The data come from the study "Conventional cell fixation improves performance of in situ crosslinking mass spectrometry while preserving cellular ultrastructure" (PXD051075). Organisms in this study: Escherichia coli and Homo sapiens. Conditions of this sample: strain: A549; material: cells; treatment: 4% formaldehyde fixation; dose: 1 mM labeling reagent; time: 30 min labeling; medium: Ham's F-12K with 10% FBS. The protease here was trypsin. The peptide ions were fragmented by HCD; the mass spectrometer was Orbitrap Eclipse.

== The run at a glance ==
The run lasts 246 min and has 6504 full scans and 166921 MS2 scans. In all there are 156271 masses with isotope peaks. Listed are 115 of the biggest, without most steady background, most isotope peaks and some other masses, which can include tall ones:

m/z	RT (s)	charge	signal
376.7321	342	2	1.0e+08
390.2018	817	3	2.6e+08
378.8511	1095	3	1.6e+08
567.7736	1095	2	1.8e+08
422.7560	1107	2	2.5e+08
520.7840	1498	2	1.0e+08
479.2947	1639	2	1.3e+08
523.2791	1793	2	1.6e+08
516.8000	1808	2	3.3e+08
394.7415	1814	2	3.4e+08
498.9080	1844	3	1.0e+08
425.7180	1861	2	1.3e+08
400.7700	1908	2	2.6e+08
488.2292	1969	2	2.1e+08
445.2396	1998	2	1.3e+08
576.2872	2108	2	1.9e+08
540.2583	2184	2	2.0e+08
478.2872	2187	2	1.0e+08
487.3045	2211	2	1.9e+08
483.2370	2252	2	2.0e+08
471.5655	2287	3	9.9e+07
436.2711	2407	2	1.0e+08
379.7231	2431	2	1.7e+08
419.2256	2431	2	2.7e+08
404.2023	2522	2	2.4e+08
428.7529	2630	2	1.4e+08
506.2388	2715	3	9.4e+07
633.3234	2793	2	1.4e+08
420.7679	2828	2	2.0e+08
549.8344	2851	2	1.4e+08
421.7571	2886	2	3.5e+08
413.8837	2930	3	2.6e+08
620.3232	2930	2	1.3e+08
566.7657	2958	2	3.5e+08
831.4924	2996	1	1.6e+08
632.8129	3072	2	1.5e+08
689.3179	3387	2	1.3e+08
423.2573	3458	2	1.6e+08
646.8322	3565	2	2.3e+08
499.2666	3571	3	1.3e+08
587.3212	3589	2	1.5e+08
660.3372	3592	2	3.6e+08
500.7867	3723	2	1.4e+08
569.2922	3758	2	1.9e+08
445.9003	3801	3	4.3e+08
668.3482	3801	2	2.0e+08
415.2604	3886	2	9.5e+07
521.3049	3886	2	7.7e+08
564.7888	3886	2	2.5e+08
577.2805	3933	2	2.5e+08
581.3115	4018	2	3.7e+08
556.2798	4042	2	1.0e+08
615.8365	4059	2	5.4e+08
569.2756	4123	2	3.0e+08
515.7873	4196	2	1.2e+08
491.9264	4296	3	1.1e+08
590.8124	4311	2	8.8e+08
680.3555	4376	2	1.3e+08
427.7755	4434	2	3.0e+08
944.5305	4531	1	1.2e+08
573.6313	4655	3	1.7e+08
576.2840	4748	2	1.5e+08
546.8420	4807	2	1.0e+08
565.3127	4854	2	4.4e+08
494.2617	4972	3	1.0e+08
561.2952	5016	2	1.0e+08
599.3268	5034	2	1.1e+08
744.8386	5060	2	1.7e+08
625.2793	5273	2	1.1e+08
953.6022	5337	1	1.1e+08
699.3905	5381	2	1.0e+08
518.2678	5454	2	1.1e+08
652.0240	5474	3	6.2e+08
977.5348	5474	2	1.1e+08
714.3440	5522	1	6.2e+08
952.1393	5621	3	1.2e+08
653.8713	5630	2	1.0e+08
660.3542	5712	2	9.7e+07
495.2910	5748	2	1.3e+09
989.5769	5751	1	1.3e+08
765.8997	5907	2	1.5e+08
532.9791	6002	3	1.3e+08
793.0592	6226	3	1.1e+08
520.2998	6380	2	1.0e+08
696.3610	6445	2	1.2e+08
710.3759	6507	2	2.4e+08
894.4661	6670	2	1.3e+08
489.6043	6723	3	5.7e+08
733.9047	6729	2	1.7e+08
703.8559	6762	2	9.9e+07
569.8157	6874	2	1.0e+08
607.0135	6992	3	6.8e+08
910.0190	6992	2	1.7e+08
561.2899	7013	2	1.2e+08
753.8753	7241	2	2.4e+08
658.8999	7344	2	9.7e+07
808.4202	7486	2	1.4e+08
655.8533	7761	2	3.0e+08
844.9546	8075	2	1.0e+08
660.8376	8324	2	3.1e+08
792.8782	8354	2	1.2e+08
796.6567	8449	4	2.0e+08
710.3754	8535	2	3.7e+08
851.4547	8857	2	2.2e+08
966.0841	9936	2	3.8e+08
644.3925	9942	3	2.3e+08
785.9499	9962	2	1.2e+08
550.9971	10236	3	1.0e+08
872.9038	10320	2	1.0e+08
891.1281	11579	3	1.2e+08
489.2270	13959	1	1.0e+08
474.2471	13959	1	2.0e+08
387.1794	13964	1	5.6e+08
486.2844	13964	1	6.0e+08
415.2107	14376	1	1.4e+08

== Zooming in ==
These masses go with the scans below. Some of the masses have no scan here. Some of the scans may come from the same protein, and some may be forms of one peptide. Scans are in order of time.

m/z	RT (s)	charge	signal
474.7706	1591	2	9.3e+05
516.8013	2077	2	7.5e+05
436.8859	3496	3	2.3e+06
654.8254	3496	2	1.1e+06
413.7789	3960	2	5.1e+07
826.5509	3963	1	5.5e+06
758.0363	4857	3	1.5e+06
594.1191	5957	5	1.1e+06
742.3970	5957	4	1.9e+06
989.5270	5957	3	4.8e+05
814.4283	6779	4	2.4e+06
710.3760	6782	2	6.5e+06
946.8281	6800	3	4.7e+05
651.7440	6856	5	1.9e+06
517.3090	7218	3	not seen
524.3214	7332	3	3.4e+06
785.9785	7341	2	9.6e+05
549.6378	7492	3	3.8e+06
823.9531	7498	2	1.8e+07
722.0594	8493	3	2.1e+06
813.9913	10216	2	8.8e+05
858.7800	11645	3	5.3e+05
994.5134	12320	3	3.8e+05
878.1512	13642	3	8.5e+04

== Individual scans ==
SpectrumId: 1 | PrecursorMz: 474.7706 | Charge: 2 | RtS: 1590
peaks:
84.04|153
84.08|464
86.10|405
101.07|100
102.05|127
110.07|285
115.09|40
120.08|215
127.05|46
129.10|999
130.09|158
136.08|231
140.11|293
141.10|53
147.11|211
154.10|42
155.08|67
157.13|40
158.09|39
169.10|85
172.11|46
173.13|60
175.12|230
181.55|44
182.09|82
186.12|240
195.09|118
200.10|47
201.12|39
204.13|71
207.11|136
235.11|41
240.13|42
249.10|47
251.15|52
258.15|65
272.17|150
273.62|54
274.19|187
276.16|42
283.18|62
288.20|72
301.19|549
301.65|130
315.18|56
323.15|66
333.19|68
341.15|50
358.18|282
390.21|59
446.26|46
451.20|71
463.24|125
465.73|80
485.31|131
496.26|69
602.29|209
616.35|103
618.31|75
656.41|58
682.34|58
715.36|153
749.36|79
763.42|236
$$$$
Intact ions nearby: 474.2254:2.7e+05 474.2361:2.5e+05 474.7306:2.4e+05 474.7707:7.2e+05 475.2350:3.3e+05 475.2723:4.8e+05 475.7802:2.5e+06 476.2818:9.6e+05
Possible peptides:
1) GKFMK(+56.03)PGK [0.90]
Marked peaks: imm(K-NH3) = 84.08, imm(F) = 120.08, y1-H2O+ = 129.10, y1-NH3+ = 130.09, y1+ = 147.11, b2-NH3+ = 169.10, b2+ = 186.12, y2+ = 204.13, y3-H2O+ = 283.18, y3+ = 301.19, b3-H2O+ = 315.18, b3+ = 333.19, y7++ = 446.26, FMK(+56.03) internal = 463.24, y4+ = 485.31, y5+ = 616.35, y6+ = 763.42

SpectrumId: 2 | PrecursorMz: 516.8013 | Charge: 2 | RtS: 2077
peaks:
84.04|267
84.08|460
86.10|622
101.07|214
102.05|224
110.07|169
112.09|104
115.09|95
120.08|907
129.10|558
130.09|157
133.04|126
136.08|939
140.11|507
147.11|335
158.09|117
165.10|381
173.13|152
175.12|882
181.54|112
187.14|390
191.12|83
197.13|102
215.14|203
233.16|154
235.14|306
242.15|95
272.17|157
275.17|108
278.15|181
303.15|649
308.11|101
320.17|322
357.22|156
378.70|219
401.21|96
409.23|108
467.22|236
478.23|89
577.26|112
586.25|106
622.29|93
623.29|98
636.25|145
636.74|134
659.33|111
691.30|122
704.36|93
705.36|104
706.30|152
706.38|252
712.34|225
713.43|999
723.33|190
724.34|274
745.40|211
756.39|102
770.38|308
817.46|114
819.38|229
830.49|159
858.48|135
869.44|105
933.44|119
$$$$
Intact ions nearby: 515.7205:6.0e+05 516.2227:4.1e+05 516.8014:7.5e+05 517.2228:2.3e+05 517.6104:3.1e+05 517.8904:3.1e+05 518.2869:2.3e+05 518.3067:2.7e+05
Possible peptides: none found

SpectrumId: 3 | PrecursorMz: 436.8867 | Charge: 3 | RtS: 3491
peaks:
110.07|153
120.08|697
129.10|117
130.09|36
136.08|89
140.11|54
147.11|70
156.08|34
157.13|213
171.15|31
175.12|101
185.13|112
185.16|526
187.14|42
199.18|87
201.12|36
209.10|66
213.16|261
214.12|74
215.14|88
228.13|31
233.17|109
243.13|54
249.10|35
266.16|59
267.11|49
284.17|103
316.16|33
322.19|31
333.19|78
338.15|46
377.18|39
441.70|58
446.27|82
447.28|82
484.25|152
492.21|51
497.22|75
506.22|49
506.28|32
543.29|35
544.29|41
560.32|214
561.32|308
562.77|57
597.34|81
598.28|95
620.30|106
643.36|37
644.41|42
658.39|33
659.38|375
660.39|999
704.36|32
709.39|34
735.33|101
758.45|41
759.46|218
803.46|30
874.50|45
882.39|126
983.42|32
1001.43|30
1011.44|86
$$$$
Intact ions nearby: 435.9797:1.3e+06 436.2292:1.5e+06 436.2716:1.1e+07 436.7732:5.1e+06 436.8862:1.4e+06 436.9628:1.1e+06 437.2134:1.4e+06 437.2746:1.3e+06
Possible peptides:
1) IALEFDKDRSD [0.99]
Marked peaks: imm(F) = 120.08, a2+ = 157.13, b2+ = 185.13, y3+ = 377.18, y7++ = 441.70, y4+ = 492.21, y8-H2O++ = 497.22, y8++ = 506.22, y9++ = 562.77, y10++ = 598.28, y5+ = 620.30, y6+ = 735.33, y7+ = 882.39, y8+ = 1011.44
Probably co-isolated: IVVNLTGR (2+), giving y1+ = 175.12, b2+ = 213.16, y3+ = 333.19, y4+ = 446.27, y5+ = 560.32, y6+ = 659.38, y7+ = 758.45

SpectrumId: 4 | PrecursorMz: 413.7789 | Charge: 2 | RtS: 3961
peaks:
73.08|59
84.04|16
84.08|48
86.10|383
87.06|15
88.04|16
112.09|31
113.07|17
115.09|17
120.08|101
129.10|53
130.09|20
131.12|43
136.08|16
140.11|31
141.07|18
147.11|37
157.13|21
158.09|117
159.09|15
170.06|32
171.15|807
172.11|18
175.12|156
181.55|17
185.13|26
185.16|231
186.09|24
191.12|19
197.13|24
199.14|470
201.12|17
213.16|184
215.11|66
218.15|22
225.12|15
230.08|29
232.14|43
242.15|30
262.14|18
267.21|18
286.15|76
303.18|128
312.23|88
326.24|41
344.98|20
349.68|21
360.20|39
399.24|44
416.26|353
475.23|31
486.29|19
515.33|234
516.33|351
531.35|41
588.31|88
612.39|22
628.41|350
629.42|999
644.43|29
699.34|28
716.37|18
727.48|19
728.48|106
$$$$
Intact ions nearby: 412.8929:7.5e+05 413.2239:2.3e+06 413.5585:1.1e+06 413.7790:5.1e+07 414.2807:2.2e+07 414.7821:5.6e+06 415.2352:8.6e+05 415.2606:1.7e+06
Possible peptides:
1) VVLVLAGR [0.99]
Marked peaks: imm(L/I) = 86.10, imm(R-NH3) = 112.09, LA-CO internal = 157.13, y1-NH3+ = 158.09, a2+ = 171.15, y1+ = 175.12, LA internal = 185.13, VL-CO internal = 185.16, b2+ = 199.14, VL internal = 213.16, y2-NH3+ = 215.11, y2+ = 232.14, LAG internal = 242.15, y3-NH3+ = 286.15, y3+ = 303.18, b3+ = 312.23, LVL internal = 326.24, y4-NH3+ = 399.24, y4+ = 416.26, y5+ = 515.33, y6+ = 628.41, y7+ = 727.48

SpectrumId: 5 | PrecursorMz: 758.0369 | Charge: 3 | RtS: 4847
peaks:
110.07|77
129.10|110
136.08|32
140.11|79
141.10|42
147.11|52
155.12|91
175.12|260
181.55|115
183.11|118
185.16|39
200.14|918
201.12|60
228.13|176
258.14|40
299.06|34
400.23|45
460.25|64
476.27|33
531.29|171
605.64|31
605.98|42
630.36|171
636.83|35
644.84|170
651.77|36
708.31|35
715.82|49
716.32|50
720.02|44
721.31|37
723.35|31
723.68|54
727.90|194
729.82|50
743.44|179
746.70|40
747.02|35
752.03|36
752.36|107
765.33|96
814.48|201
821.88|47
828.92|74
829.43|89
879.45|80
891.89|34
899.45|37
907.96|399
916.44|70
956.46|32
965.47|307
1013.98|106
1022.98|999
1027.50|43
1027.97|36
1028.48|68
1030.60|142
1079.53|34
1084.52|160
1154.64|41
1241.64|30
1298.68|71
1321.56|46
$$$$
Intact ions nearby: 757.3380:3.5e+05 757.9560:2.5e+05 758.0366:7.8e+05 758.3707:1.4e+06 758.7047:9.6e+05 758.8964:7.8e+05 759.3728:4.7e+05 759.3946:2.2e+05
Possible peptides:
1) NIDDGTSDRPYSHALVAGIDR [0.99]
Marked peaks: imm(H) = 110.07, imm(Y) = 136.08, y1+ = 175.12, a2+ = 200.14, b2+ = 228.13, y4+ = 460.25, y9++ = 476.27, y5+ = 531.29, y6+ = 630.36, y20+++ = 720.02, b13-NH3++ = 721.31, y13++ = 727.90, b13++ = 729.82, y7+ = 743.44, precursor-H2O+++ = 752.03, precursor-NH3+++ = 752.36, b14++ = 765.33, y8+ = 814.48, b15++ = 821.88, y15++ = 828.92, y15++ M+1 = 829.43, y16++ = 879.45, y17-NH3++ = 899.45, y17++ = 907.96, y18-H2O++ = 956.46, y18++ = 965.47, y19-H2O++ = 1013.98, y19++ = 1022.98, y20++ = 1079.53, y12+ = 1298.68, b12+ = 1321.56

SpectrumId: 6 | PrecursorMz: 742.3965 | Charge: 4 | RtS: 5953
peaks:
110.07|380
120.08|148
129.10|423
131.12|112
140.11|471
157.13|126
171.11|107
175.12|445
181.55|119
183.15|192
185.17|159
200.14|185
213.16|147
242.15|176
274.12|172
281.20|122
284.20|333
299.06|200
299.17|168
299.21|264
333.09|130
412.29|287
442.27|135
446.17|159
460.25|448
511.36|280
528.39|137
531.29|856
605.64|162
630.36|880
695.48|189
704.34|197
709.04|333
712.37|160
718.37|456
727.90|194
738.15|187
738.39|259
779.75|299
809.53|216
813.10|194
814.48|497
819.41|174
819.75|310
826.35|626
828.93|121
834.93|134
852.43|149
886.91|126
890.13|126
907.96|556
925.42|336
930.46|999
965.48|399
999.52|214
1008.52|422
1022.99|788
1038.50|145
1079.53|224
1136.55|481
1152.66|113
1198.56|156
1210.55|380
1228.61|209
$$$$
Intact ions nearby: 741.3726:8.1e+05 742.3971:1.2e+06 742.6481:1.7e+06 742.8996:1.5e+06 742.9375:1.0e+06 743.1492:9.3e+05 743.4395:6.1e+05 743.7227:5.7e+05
Compared with scan 5, the neutral mass is about 694.47 Da heavier. The peaks in common include that scan's y6+, y8+, y13++, y15++, y17++, y18++, y19++ and y20++.
Possible peptides:
1) KAVIVK(+56.03)NIDDGTSDRPYSHALVAGIDR [0.90]
Marked peaks: imm(H) = 110.07, AV internal = 171.11, y1+ = 175.12, VI-CO internal = 185.17, b2+ = 200.14, VI internal = 213.16, AGI internal = 242.15, b3-H2O+ = 281.20, VK(+56.03) internal = 284.20, K(+56.03)N internal = 299.17, b3+ = 299.21, b4+ = 412.29, y4+ = 460.25, b5+ = 511.36, y5+ = 531.29, y17+++ = 605.64, y6+ = 630.36, b6+ = 695.48, b19+++ = 718.37, y13++ = 727.90, precursor-NH3++++ = 738.15, precursor-NH3++++ M+1 = 738.39, b21+++ = 779.75, b7+ = 809.53, y8+ = 814.48, y22+++ = 819.41, y22+++ M+1 = 819.75, y15++ = 828.93, y23+++ = 852.43, y24+++ = 890.13, y17++ = 907.96, y18++ = 965.48, b18-H2O++ = 999.52, b18++ = 1008.52, y19++ = 1022.99, y20++ = 1079.53, y21++ = 1136.55, b10+ = 1152.66, y22++ = 1228.61

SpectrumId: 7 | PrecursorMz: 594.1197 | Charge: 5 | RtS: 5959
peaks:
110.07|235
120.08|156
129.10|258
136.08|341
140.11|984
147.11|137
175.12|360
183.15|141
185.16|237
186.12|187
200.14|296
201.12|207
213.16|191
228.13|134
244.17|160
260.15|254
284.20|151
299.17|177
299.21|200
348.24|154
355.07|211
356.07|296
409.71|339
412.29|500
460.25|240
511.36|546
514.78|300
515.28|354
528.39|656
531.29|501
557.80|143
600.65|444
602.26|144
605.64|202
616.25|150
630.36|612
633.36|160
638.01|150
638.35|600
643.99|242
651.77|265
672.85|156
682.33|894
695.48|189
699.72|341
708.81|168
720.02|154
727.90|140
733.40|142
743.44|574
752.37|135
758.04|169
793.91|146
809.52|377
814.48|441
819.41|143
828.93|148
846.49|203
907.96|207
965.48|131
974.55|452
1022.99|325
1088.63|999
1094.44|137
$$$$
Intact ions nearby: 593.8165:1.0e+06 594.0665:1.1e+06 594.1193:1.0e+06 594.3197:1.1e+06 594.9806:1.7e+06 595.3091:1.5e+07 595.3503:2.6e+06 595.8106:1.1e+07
Same neutral mass as scan 6, at another charge and at about the same time. Recurring here: that scan's y8+, y13++, y15++, y17++, y17+++, y18++, y19++ and y22+++.
Possible peptides:
1) KAVIVK(+56.03)NIDDGTSDRPYSHALVAGIDR [0.90]
Marked peaks: imm(H) = 110.07, imm(Y) = 136.08, y1+ = 175.12, VI-CO internal = 185.16, b2+ = 200.14, VI internal = 213.16, NI internal = 228.13, VK(+56.03) internal = 284.20, K(+56.03)N internal = 299.17, b3+ = 299.21, b6++ = 348.24, b4+ = 412.29, y4+ = 460.25, b5+ = 511.36, y5+ = 531.29, y17+++ = 605.64, y6+ = 630.36, y18+++ = 643.99, y19+++ = 682.33, b6+ = 695.48, y20+++ = 720.02, y13++ = 727.90, y7+ = 743.44, y21+++ = 758.04, b7+ = 809.52, y8+ = 814.48, y22+++ = 819.41, y15++ = 828.93, y17++ = 907.96, y18++ = 965.48, y19++ = 1022.99

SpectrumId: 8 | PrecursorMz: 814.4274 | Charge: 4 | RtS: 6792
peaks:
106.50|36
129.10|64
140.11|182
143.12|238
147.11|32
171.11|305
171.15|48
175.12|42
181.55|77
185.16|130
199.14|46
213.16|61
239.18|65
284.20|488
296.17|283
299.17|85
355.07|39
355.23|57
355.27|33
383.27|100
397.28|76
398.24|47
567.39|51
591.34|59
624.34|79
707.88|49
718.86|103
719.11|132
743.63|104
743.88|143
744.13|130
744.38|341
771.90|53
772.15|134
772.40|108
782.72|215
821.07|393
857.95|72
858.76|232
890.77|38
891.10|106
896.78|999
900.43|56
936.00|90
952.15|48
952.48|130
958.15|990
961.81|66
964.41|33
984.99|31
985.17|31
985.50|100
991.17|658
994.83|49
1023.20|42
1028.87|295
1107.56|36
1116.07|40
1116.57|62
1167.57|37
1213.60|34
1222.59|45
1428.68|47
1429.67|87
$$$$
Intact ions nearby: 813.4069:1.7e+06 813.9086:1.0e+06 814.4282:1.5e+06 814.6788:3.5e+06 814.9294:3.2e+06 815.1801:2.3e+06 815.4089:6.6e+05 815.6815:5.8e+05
Possible peptides:
1) AVIVK(+56.03)NIDDGTSDRPYSHALVAGIDRYPR [0.40]
2) something else [0.60]
Marked peaks: a2+ = 143.12, b2+ = 171.11, y1+ = 175.12, VI-CO internal = 185.16, VI internal = 213.16, b3+ = 284.20, y4++ = 296.17, K(+56.03)N internal = 299.17, ALVA internal = 355.23, a4+ = 355.27, b4+ = 383.27, IVK(+56.03) internal = 397.28, VK(+56.03)N internal = 398.24, b5+ = 567.39, y4+ = 591.34, y16+++ = 624.34, y26++++ = 743.63, y26++++ M+1 = 743.88, y26++++ M+2 = 744.13, y20+++ = 744.38, y27++++ = 771.90, y27++++ M+1 = 772.15, y27++++ M+2 = 772.40, y21+++ = 782.72, y22+++ = 821.07, y15++ = 857.95, y23+++ = 858.76, y24+++ = 896.78, y16++ = 936.00, y25+++ = 958.15, y26+++ = 991.17, y27+++ = 1028.87, y20-NH3++ = 1107.56, y20++ = 1116.07, y20++ M+1 = 1116.57, y22-NH3++ = 1222.59

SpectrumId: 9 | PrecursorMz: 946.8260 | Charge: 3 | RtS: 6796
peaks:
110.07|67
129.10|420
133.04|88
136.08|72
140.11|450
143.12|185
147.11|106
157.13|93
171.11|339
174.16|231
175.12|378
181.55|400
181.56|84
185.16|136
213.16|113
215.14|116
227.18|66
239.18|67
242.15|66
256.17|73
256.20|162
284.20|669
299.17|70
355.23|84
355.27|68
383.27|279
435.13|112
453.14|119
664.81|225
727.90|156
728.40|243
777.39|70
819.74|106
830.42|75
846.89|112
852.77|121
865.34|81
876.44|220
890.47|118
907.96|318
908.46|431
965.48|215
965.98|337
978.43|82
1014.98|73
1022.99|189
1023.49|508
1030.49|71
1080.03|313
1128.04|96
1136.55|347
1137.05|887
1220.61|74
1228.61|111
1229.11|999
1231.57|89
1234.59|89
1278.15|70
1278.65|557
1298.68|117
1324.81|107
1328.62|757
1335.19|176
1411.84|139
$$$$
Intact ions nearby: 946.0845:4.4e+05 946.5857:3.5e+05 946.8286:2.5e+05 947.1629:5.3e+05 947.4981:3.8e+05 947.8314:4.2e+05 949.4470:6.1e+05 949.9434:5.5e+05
Possible peptides:
1) AVIVK(+56.03)NIDDGTSDRPYSHALVAGIDR [0.40]
2) something else [0.60]
Marked peaks: imm(H) = 110.07, imm(Y) = 136.08, a2+ = 143.12, b2+ = 171.11, y1+ = 175.12, AGI internal = 242.15, a3+ = 256.20, b3+ = 284.20, ALVA internal = 355.23, a4+ = 355.27, b4+ = 383.27, y13++ = 727.90, y13++ M+1 = 728.40, y17++ = 907.96, y17++ M+1 = 908.46, y18++ = 965.48, y18++ M+1 = 965.98, y19++ = 1022.99, y21-NH3++ = 1128.04, y21++ = 1136.55, y21++ M+1 = 1137.05, y22++ = 1228.61, y23++ = 1278.15, y12+ = 1298.68

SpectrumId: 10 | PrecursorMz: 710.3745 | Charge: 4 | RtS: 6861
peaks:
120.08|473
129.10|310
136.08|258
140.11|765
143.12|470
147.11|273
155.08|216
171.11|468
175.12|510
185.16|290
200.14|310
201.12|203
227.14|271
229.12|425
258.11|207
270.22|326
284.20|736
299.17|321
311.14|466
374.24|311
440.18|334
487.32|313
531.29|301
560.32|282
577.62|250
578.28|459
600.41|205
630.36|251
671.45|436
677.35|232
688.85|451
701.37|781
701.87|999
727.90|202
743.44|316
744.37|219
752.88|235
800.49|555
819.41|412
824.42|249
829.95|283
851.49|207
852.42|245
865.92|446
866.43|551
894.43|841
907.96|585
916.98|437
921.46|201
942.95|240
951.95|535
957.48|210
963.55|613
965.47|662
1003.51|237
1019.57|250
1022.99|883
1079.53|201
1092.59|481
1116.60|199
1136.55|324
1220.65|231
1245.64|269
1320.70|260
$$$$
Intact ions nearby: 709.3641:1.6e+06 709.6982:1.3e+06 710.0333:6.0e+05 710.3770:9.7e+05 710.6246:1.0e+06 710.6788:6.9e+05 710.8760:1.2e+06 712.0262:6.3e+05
Against scan 6, this peptide measures about 128.09 Da lighter. Shared peaks include that scan's y6+, y13++, y17++, y18++, y19++, y20++, y21++ and y22+++. Moved by the same mass: scan 6's b4+ to 284.20 (b3+ here).
Possible peptides:
1) AVIVK(+56.03)NIDDGTSDRPYSHALVAGIDR [0.85]
2) something else [0.15]
Marked peaks: imm(Y) = 136.08, a2+ = 143.12, b2+ = 171.11, y1+ = 175.12, b3+ = 284.20, y5+ = 531.29, y6+ = 630.36, y13++ = 727.90, y7+ = 743.44, y22+++ = 819.41, y17++ = 907.96, y18++ = 965.47, y19++ = 1022.99, y20++ = 1079.53, y21++ = 1136.55

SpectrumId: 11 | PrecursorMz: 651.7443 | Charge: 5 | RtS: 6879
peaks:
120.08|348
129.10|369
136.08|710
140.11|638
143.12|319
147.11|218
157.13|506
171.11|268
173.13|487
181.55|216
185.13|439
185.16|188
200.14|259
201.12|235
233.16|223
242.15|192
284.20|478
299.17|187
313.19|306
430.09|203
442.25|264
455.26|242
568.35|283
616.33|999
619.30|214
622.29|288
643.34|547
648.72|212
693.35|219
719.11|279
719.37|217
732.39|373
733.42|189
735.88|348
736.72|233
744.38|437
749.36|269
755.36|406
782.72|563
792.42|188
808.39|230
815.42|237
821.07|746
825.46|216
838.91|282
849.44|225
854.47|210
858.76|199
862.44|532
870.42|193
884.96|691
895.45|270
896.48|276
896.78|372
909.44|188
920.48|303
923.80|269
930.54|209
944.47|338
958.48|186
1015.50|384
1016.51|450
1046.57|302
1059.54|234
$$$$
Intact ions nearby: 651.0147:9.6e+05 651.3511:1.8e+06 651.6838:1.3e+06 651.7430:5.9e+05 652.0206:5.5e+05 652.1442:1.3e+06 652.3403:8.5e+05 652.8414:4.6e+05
Possible peptides:
1) AVIVK(+56.03)NIDDGTSDRPYSHALVAGIDRYPR [0.30]
2) something else [0.70]
Marked peaks: imm(Y) = 136.08, a2+ = 143.12, b2+ = 171.11, AGI internal = 242.15, b3+ = 284.20, y20+++ = 744.38, y21+++ = 782.72, y22+++ = 821.07, y15-NH3++ = 849.44, y23+++ = 858.76, y24+++ = 896.78, b17++ = 944.47, y9+ = 1046.57

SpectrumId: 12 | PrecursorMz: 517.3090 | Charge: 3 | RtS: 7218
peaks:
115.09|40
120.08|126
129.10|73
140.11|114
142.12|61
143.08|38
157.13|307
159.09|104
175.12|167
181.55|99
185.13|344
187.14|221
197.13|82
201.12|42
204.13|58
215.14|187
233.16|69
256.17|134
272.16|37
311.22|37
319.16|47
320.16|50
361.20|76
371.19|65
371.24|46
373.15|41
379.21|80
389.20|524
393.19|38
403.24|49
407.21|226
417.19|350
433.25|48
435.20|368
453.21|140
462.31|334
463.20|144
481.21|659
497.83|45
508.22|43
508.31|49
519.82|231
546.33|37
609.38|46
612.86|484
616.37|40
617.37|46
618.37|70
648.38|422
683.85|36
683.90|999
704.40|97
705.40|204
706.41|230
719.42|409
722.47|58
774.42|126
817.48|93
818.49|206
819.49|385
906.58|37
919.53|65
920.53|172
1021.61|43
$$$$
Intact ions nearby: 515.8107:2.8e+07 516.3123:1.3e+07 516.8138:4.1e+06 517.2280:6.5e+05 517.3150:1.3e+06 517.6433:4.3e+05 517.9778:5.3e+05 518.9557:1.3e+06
Possible peptides: no peptide assigned

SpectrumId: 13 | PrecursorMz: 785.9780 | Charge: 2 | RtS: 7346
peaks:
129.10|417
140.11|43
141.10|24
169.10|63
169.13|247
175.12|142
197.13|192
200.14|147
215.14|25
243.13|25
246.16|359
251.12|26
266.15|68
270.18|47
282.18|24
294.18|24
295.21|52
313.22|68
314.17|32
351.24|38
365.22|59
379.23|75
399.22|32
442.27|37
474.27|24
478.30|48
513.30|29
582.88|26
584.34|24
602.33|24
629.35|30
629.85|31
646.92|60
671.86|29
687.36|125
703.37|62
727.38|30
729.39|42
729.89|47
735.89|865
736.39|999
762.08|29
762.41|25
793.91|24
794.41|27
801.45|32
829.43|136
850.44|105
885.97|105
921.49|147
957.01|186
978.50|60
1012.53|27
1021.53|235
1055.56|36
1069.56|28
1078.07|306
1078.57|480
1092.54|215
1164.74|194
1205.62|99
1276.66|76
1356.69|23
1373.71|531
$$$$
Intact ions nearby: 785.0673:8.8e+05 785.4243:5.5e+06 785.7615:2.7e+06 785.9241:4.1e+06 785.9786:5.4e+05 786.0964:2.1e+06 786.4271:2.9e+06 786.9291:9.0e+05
Possible peptides: no reliable match

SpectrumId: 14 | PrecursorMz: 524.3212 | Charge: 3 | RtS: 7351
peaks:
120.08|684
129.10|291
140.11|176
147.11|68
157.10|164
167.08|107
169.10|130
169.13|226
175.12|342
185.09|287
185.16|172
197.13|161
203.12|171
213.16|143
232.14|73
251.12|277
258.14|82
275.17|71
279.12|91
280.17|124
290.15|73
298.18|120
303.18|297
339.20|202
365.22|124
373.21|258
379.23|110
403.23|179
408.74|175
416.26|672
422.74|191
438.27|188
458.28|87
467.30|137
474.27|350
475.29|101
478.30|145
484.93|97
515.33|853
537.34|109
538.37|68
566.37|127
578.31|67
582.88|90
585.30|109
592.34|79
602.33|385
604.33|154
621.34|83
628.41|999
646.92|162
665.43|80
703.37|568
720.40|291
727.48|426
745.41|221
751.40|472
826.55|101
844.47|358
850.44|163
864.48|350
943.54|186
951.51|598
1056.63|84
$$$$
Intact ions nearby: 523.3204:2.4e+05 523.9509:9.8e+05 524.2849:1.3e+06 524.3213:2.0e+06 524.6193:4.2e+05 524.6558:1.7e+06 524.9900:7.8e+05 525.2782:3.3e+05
Relative to scan 4, the neutral mass is about 744.40 Da heavier. Recurring here: scan 4's y1+, y2+, y3+, y4+, y5+, y6+ and y7+. Moved by the same mass: that scan's b2+ to 943.54 (b8+ here), b3+ to 1056.63 (b9+ here).
Possible peptides:
1) FMKPGK(+56.03)VVLVLAGR [0.90]
Marked peaks: imm(F) = 120.08, y1+ = 175.12, VL-CO internal = 185.16, VL internal = 213.16, y2+ = 232.14, a2+ = 251.12, b2+ = 279.12, y3+ = 303.18, PGK(+56.03) internal = 339.20, b6++ = 373.21, y4+ = 416.26, b7++ = 422.74, PGK(+56.03)V internal = 438.27, KPGK(+56.03) internal = 467.30, y5+ = 515.33, PGK(+56.03)VV internal = 537.34, y11++ = 582.88, y6+ = 628.41, y12++ = 646.92, y7+ = 727.48, b6+ = 745.41, y8+ = 826.55, b7+ = 844.47, b8+ = 943.54, b9+ = 1056.63

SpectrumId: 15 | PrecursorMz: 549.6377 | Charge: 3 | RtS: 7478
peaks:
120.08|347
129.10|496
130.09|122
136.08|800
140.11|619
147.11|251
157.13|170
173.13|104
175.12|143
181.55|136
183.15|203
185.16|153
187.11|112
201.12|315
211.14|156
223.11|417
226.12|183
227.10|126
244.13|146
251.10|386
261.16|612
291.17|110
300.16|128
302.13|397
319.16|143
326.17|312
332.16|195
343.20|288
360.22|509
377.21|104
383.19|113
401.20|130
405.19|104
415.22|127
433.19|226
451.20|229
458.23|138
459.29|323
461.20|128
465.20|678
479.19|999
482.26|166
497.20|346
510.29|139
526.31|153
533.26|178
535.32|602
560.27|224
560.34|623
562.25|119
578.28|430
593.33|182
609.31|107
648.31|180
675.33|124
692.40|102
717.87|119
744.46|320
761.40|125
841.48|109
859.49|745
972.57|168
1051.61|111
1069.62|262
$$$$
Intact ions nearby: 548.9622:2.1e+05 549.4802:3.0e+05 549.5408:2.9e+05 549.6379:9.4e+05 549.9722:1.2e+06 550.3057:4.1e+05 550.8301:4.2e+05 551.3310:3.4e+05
Possible peptides:
1) YSVDIPLDK(+56.03)TVVNK [0.90]
Marked peaks: y1-H2O+ = 129.10, y1-NH3+ = 130.09, imm(Y) = 136.08, y1+ = 147.11, TV-CO internal = 173.13, IP-CO internal = 183.15, SV internal = 187.11, TV internal = 201.12, IP internal = 211.14, a2+ = 223.11, y2-NH3+ = 244.13, b2+ = 251.10, y2+ = 261.16, DK(+56.03) internal = 300.16, SVD internal = 302.13, DIP internal = 326.17, b3-H2O+ = 332.16, y3-NH3+ = 343.20, y3+ = 360.22, DK(+56.03)T-H2O internal = 383.19, DK(+56.03)T internal = 401.20, SVDI internal = 415.22, y4+ = 459.29, b4+ = 465.20, PLDK(+56.03) internal = 510.29, y9-H2O++ = 526.31, y9++ = 535.32, b5-H2O+ = 560.27, y5+ = 560.34, b5+ = 578.28, b6+ = 675.33, y6+ = 744.46, y7-H2O+ = 841.48, y7+ = 859.49, y8+ = 972.57, y9-H2O+ = 1051.61, y9+ = 1069.62

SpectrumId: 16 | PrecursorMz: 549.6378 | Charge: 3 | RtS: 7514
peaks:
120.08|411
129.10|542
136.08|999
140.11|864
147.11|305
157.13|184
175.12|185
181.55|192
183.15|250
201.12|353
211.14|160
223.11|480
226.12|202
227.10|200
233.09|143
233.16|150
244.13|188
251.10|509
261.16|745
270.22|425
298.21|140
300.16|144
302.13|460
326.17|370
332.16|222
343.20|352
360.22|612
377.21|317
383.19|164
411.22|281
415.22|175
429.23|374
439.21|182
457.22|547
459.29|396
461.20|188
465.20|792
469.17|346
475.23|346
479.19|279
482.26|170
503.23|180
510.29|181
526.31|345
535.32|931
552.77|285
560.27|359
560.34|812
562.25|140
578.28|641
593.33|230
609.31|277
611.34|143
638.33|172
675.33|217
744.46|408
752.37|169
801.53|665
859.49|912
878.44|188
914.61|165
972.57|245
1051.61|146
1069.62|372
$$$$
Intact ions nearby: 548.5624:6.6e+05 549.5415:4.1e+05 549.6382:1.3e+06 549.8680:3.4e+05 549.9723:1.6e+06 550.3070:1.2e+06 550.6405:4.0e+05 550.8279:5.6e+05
Same precursor as scan 15. Shared peaks include that scan's y3+, y4+, y5+, y6+, y7+, y8+, y9+ and y9++.
Possible peptides:
1) YSVDIPLDK(+56.03)TVVNK [0.90]
Marked peaks: y1-H2O+ = 129.10, imm(Y) = 136.08, y1+ = 147.11, IP-CO internal = 183.15, TV internal = 201.12, IP internal = 211.14, a2+ = 223.11, b2-H2O+ = 233.09, y2-NH3+ = 244.13, b2+ = 251.10, y2+ = 261.16, DK(+56.03) internal = 300.16, SVD internal = 302.13, DIP internal = 326.17, b3-H2O+ = 332.16, y3-NH3+ = 343.20, y3+ = 360.22, SVDI internal = 415.22, y4+ = 459.29, b4+ = 465.20, PLDK(+56.03) internal = 510.29, y9-H2O++ = 526.31, y9++ = 535.32, b5-H2O+ = 560.27, y5+ = 560.34, b5+ = 578.28, PLDK(+56.03)T internal = 611.34, b6+ = 675.33, y6+ = 744.46, y7+ = 859.49, y8+ = 972.57, y9-H2O+ = 1051.61, y9+ = 1069.62

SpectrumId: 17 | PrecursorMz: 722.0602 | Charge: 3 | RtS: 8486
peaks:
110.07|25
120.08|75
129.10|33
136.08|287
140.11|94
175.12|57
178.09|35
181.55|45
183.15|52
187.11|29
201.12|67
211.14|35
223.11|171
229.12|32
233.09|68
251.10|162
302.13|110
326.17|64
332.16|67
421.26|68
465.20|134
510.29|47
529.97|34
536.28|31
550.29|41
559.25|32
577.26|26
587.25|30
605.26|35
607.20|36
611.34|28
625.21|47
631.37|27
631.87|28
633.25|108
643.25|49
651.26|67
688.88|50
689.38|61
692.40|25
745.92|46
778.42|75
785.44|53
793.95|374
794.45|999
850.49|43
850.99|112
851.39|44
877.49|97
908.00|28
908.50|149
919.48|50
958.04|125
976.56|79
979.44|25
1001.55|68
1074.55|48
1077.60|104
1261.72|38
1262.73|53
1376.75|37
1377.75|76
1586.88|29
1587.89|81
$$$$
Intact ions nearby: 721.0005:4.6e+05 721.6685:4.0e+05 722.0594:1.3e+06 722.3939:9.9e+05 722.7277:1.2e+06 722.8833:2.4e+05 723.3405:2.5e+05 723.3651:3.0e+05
Relative to scan 16, the neutral mass is about 517.27 Da heavier. The peaks in common include scan 16's b2+ and b4+. Moved by the same mass: scan 16's y2+ to 778.42 (y6+ here), y3+ to 877.49 (y7+ here), y4+ to 976.56 (y8+ here), y5+ to 1077.60 (y9+ here), y6+ to 1261.72 (y10+ here).
Possible peptides:
1) YSVDIPLDK(+56.03)TVVNKDVFR [0.90]
Marked peaks: imm(F) = 120.08, imm(Y) = 136.08, y1+ = 175.12, IP-CO internal = 183.15, SV internal = 187.11, TV internal = 201.12, IP internal = 211.14, a2+ = 223.11, DI internal = 229.12, b2-H2O+ = 233.09, b2+ = 251.10, SVD internal = 302.13, DIP internal = 326.17, b3-H2O+ = 332.16, y3+ = 421.26, b4+ = 465.20, PLDK(+56.03) internal = 510.29, y4+ = 536.28, PLDK(+56.03)T internal = 611.34, y10++ = 631.37, y10++ M+1 = 631.87, y11++ = 688.88, y11++ M+1 = 689.38, y6+ = 778.42, y13-NH3++ = 785.44, y13++ = 793.95, y14++ = 850.49, y7+ = 877.49, y15++ = 908.00, y8+ = 976.56, y9+ = 1077.60, y10+ = 1261.72, y10+ M+1 = 1262.73, y11+ = 1376.75, y13+ = 1586.88

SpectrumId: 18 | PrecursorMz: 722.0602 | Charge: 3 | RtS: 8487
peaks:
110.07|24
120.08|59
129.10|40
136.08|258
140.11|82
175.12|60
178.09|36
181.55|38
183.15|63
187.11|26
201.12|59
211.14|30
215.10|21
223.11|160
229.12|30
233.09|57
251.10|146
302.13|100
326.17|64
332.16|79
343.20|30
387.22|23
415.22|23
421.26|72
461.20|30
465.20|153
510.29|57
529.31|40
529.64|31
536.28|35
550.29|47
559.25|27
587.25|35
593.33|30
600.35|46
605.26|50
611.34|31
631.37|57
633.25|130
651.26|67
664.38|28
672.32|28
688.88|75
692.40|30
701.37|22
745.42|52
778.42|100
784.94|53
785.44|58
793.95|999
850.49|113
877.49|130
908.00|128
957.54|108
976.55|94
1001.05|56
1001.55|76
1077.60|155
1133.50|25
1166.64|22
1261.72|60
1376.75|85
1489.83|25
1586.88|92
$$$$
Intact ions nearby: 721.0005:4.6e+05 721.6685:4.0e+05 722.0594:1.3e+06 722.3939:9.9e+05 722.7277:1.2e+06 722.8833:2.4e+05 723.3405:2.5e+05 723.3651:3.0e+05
Same precursor as scan 17 and at about the same time. Recurring here: that scan's y10+, y10++, y11+, y11++, y13+, y13++, y14++ and y15++.
Possible peptides:
1) YSVDIPLDK(+56.03)TVVNKDVFR [0.90]
Marked peaks: imm(F) = 120.08, imm(Y) = 136.08, y1+ = 175.12, IP-CO internal = 183.15, SV internal = 187.11, TV internal = 201.12, IP internal = 211.14, VD internal = 215.10, a2+ = 223.11, DI internal = 229.12, b2-H2O+ = 233.09, b2+ = 251.10, SVD internal = 302.13, DIP internal = 326.17, b3-H2O+ = 332.16, KDV internal = 343.20, SVDI internal = 415.22, y3+ = 421.26, b4+ = 465.20, PLDK(+56.03) internal = 510.29, y4+ = 536.28, PLDK(+56.03)T internal = 611.34, y10++ = 631.37, y5+ = 664.38, y11++ = 688.88, y12++ = 745.42, y6+ = 778.42, y13-H2O++ = 784.94, y13-NH3++ = 785.44, y13++ = 793.95, y14++ = 850.49, y7+ = 877.49, y15++ = 908.00, y16++ = 957.54, y8+ = 976.55, y17++ = 1001.05, y17++ M+1 = 1001.55, y9+ = 1077.60, y10+ = 1261.72, y11+ = 1376.75, y12+ = 1489.83, y13+ = 1586.88

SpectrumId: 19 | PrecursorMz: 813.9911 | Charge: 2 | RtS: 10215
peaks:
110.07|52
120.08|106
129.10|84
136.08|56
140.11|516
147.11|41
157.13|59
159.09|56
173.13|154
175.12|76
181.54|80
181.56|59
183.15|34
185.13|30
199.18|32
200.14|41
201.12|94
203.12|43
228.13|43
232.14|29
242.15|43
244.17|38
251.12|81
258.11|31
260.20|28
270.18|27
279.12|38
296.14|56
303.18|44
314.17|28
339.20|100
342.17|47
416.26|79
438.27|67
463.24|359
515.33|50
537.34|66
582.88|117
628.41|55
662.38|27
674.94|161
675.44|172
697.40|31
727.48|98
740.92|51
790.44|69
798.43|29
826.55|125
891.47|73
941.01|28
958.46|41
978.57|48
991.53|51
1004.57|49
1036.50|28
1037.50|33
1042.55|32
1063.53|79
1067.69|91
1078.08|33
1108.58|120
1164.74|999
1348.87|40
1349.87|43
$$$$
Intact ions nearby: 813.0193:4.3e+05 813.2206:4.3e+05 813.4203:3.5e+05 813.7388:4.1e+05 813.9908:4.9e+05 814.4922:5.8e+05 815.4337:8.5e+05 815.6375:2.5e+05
Against scan 14, this peptide measures about 56.03 Da heavier. Shared peaks include scan 14's y2+, y3+, y4+, y5+, y6+, y7+, y8+ and y11++. Moved by the same mass, divided by the ion's charge: that scan's y12++ to 674.94.
Possible peptides:
1) FMK(+56.03)PGK(+56.03)VVLVLAGR [0.90]
Marked peaks: imm(F) = 120.08, LA-CO internal = 157.13, y1+ = 175.12, LA internal = 185.13, y2+ = 232.14, GK(+56.03) internal = 242.15, a2+ = 251.12, b2+ = 279.12, y3+ = 303.18, K(+56.03)PG internal = 339.20, y4+ = 416.26, PGK(+56.03)V internal = 438.27, b3+ = 463.24, y5+ = 515.33, PGK(+56.03)VV internal = 537.34, y11++ = 582.88, y6+ = 628.41, y12++ = 674.94, y12++ M+1 = 675.44, y7+ = 727.48, y8+ = 826.55, y10+ = 1067.69, y11+ = 1164.74, y12+ = 1348.87, y12+ M+1 = 1349.87

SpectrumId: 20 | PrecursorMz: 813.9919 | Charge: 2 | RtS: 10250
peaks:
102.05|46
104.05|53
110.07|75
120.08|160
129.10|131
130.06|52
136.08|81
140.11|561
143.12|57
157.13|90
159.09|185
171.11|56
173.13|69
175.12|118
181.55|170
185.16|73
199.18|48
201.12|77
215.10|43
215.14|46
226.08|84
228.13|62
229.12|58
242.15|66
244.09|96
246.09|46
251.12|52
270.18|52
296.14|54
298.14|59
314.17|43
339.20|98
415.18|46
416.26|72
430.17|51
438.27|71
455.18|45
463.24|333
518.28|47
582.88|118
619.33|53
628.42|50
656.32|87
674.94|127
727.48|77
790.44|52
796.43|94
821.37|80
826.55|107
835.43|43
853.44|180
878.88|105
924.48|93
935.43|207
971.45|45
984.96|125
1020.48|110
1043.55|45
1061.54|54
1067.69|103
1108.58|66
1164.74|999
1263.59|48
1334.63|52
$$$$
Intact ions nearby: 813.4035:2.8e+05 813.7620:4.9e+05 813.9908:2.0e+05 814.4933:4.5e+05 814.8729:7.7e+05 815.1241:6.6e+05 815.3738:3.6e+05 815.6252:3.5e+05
The same precursor as scan 19. The peaks in common include scan 19's y4+, y6+, y7+, y8+, y10+, y11+, y11++ and y12++.
Possible peptides:
1) FMK(+56.03)PGK(+56.03)VVLVLAGR [0.90]
Marked peaks: imm(M) = 104.05, imm(F) = 120.08, y1+ = 175.12, LAG internal = 242.15, a2+ = 251.12, K(+56.03)PG internal = 339.20, y4+ = 416.26, PGK(+56.03)V internal = 438.27, b3+ = 463.24, y11++ = 582.88, y6+ = 628.42, y12++ = 674.94, y7+ = 727.48, y8+ = 826.55, y10+ = 1067.69, y11+ = 1164.74

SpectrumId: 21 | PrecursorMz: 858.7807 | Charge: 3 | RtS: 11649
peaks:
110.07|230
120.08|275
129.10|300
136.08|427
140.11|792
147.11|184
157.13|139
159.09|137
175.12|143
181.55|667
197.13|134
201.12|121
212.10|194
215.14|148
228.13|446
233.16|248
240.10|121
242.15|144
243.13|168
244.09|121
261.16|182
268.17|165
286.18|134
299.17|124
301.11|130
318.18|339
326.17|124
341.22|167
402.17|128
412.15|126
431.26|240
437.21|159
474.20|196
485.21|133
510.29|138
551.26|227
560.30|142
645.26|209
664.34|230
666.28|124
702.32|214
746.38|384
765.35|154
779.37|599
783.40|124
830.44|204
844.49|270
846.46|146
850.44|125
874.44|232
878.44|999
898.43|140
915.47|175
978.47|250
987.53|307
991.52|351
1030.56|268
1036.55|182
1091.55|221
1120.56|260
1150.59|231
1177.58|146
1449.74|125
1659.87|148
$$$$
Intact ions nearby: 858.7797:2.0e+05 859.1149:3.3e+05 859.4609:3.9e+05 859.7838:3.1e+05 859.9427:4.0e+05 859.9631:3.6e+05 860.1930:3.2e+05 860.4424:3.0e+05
Possible peptides:
1) LNLATEC(+57.02)LPLDK(+56.03)YLQWEIGNK [0.90]
Marked peaks: y1-H2O+ = 129.10, imm(Y) = 136.08, y1+ = 147.11, imm(W) = 159.09, b2+ = 228.13, y2+ = 261.16, LAT-H2O internal = 268.17, LAT internal = 286.18, NLA internal = 299.17, y3+ = 318.18, PLD internal = 326.17, b3+ = 341.22, y4+ = 431.26, PLDK(+56.03) internal = 510.29, y5+ = 560.30, y6+ = 746.38, y13++ = 830.44, y7+ = 874.44, b8-NH3+ = 898.43, b8+ = 915.47, y8+ = 987.53, b18-NH3++ = 1120.56, y9+ = 1150.59, y11+ = 1449.74, y13+ = 1659.87

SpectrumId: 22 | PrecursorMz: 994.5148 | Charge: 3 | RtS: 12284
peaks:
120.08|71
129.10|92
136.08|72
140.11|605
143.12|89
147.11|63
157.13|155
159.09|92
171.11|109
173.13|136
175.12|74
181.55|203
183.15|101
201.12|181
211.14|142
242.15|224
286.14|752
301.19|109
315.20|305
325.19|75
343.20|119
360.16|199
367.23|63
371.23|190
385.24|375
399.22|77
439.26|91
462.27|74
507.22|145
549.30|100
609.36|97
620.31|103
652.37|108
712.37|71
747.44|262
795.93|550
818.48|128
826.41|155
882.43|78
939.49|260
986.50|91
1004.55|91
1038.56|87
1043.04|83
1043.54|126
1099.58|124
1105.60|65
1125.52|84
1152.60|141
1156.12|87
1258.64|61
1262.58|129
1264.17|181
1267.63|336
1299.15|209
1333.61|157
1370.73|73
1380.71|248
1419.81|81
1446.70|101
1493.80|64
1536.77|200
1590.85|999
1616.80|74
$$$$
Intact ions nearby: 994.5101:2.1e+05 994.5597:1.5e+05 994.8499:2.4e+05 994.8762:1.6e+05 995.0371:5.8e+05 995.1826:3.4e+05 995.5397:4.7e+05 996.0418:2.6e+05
Possible peptides:
1) SLK(+56.03)PFDFILDNVGGSTETWAPDFLKK [0.40]
2) something else [0.60]
Marked peaks: imm(F) = 120.08, y1-H2O+ = 129.10, y1+ = 147.11, imm(W) = 159.09, a2+ = 173.13, b2+ = 201.12, b3-H2O+ = 367.23, b3+ = 385.24, y6+ = 747.44, y7+ = 818.48, y9+ = 1105.60, y23++ = 1299.15, y14+ = 1536.77

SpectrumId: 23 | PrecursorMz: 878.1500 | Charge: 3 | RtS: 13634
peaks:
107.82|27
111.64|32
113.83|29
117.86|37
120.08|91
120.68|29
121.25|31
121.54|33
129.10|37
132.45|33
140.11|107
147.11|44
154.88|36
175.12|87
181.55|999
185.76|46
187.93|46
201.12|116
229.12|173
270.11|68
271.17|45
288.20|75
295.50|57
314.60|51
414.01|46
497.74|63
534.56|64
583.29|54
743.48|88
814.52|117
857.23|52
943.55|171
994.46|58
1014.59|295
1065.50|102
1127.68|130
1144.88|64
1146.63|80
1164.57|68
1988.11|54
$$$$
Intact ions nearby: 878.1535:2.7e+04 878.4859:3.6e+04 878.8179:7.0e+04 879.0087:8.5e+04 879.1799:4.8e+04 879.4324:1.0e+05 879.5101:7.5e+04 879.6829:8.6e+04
Possible peptides:
1) DLLPGDPIC(+57.02)SPVAAVLAEATIQLIR [0.90]
Marked peaks: y1+ = 175.12, a2+ = 201.12, b2+ = 229.12, PGD internal = 270.11, y2+ = 288.20, y6+ = 743.48, y7+ = 814.52, y8+ = 943.55, y9+ = 1014.59, y10+ = 1127.68

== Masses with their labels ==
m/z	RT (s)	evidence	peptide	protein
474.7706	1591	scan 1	GKFMK(+56.03)PGK	RPL27
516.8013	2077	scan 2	unlabelled	-
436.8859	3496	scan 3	IALEFDKDRSD	LACTB
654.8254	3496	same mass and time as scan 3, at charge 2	IALEFDKDRSD	LACTB
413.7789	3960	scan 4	VVLVLAGR	RPL27
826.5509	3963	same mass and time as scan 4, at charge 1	VVLVLAGR	RPL27
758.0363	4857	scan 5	NIDDGTSDRPYSHALVAGIDR	RPL27
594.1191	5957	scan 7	KAVIVK(+56.03)NIDDGTSDRPYSHALVAGIDR	RPL27
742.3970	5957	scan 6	KAVIVK(+56.03)NIDDGTSDRPYSHALVAGIDR	RPL27
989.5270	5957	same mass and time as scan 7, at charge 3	KAVIVK(+56.03)NIDDGTSDRPYSHALVAGIDR	RPL27
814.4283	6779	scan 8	AVIVK(+56.03)NIDDGTSDRPYSHALVAGIDRYPR (only a guess)	RPL27, if the peptide is right
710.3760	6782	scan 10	AVIVK(+56.03)NIDDGTSDRPYSHALVAGIDR	RPL27
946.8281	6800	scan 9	AVIVK(+56.03)NIDDGTSDRPYSHALVAGIDR (only a guess)	RPL27, if the peptide is right
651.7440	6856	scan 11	AVIVK(+56.03)NIDDGTSDRPYSHALVAGIDRYPR (only a guess)	RPL27, if the peptide is right
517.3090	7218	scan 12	unlabelled	-
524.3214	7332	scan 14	FMKPGK(+56.03)VVLVLAGR	RPL27
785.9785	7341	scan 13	unlabelled	-
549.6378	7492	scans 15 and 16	YSVDIPLDK(+56.03)TVVNK	RPL27
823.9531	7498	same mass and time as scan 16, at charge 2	YSVDIPLDK(+56.03)TVVNK	RPL27
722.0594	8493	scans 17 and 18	YSVDIPLDK(+56.03)TVVNKDVFR	RPL27
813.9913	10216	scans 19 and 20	FMK(+56.03)PGK(+56.03)VVLVLAGR	RPL27
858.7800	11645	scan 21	LNLATEC(+57.02)LPLDK(+56.03)YLQWEIGNK	TRMT10C
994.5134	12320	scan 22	SLK(+56.03)PFDFILDNVGGSTETWAPDFLKK (only a guess)	RTN4IP1, if the peptide is right
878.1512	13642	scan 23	DLLPGDPIC(+57.02)SPVAAVLAEATIQLIR	HERC1

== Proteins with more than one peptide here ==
- Scans 1, 4, 5, 6, 7, 10, 14, 15, 16, 17, 18, 19 and 20: 8 peptides of Large ribosomal subunit protein eL27 (RPL27, P61353). These scans cover residues 2-17, 22-48 and 85-102 of its 136 residues. Scans 8, 9 and 11 may belong here too.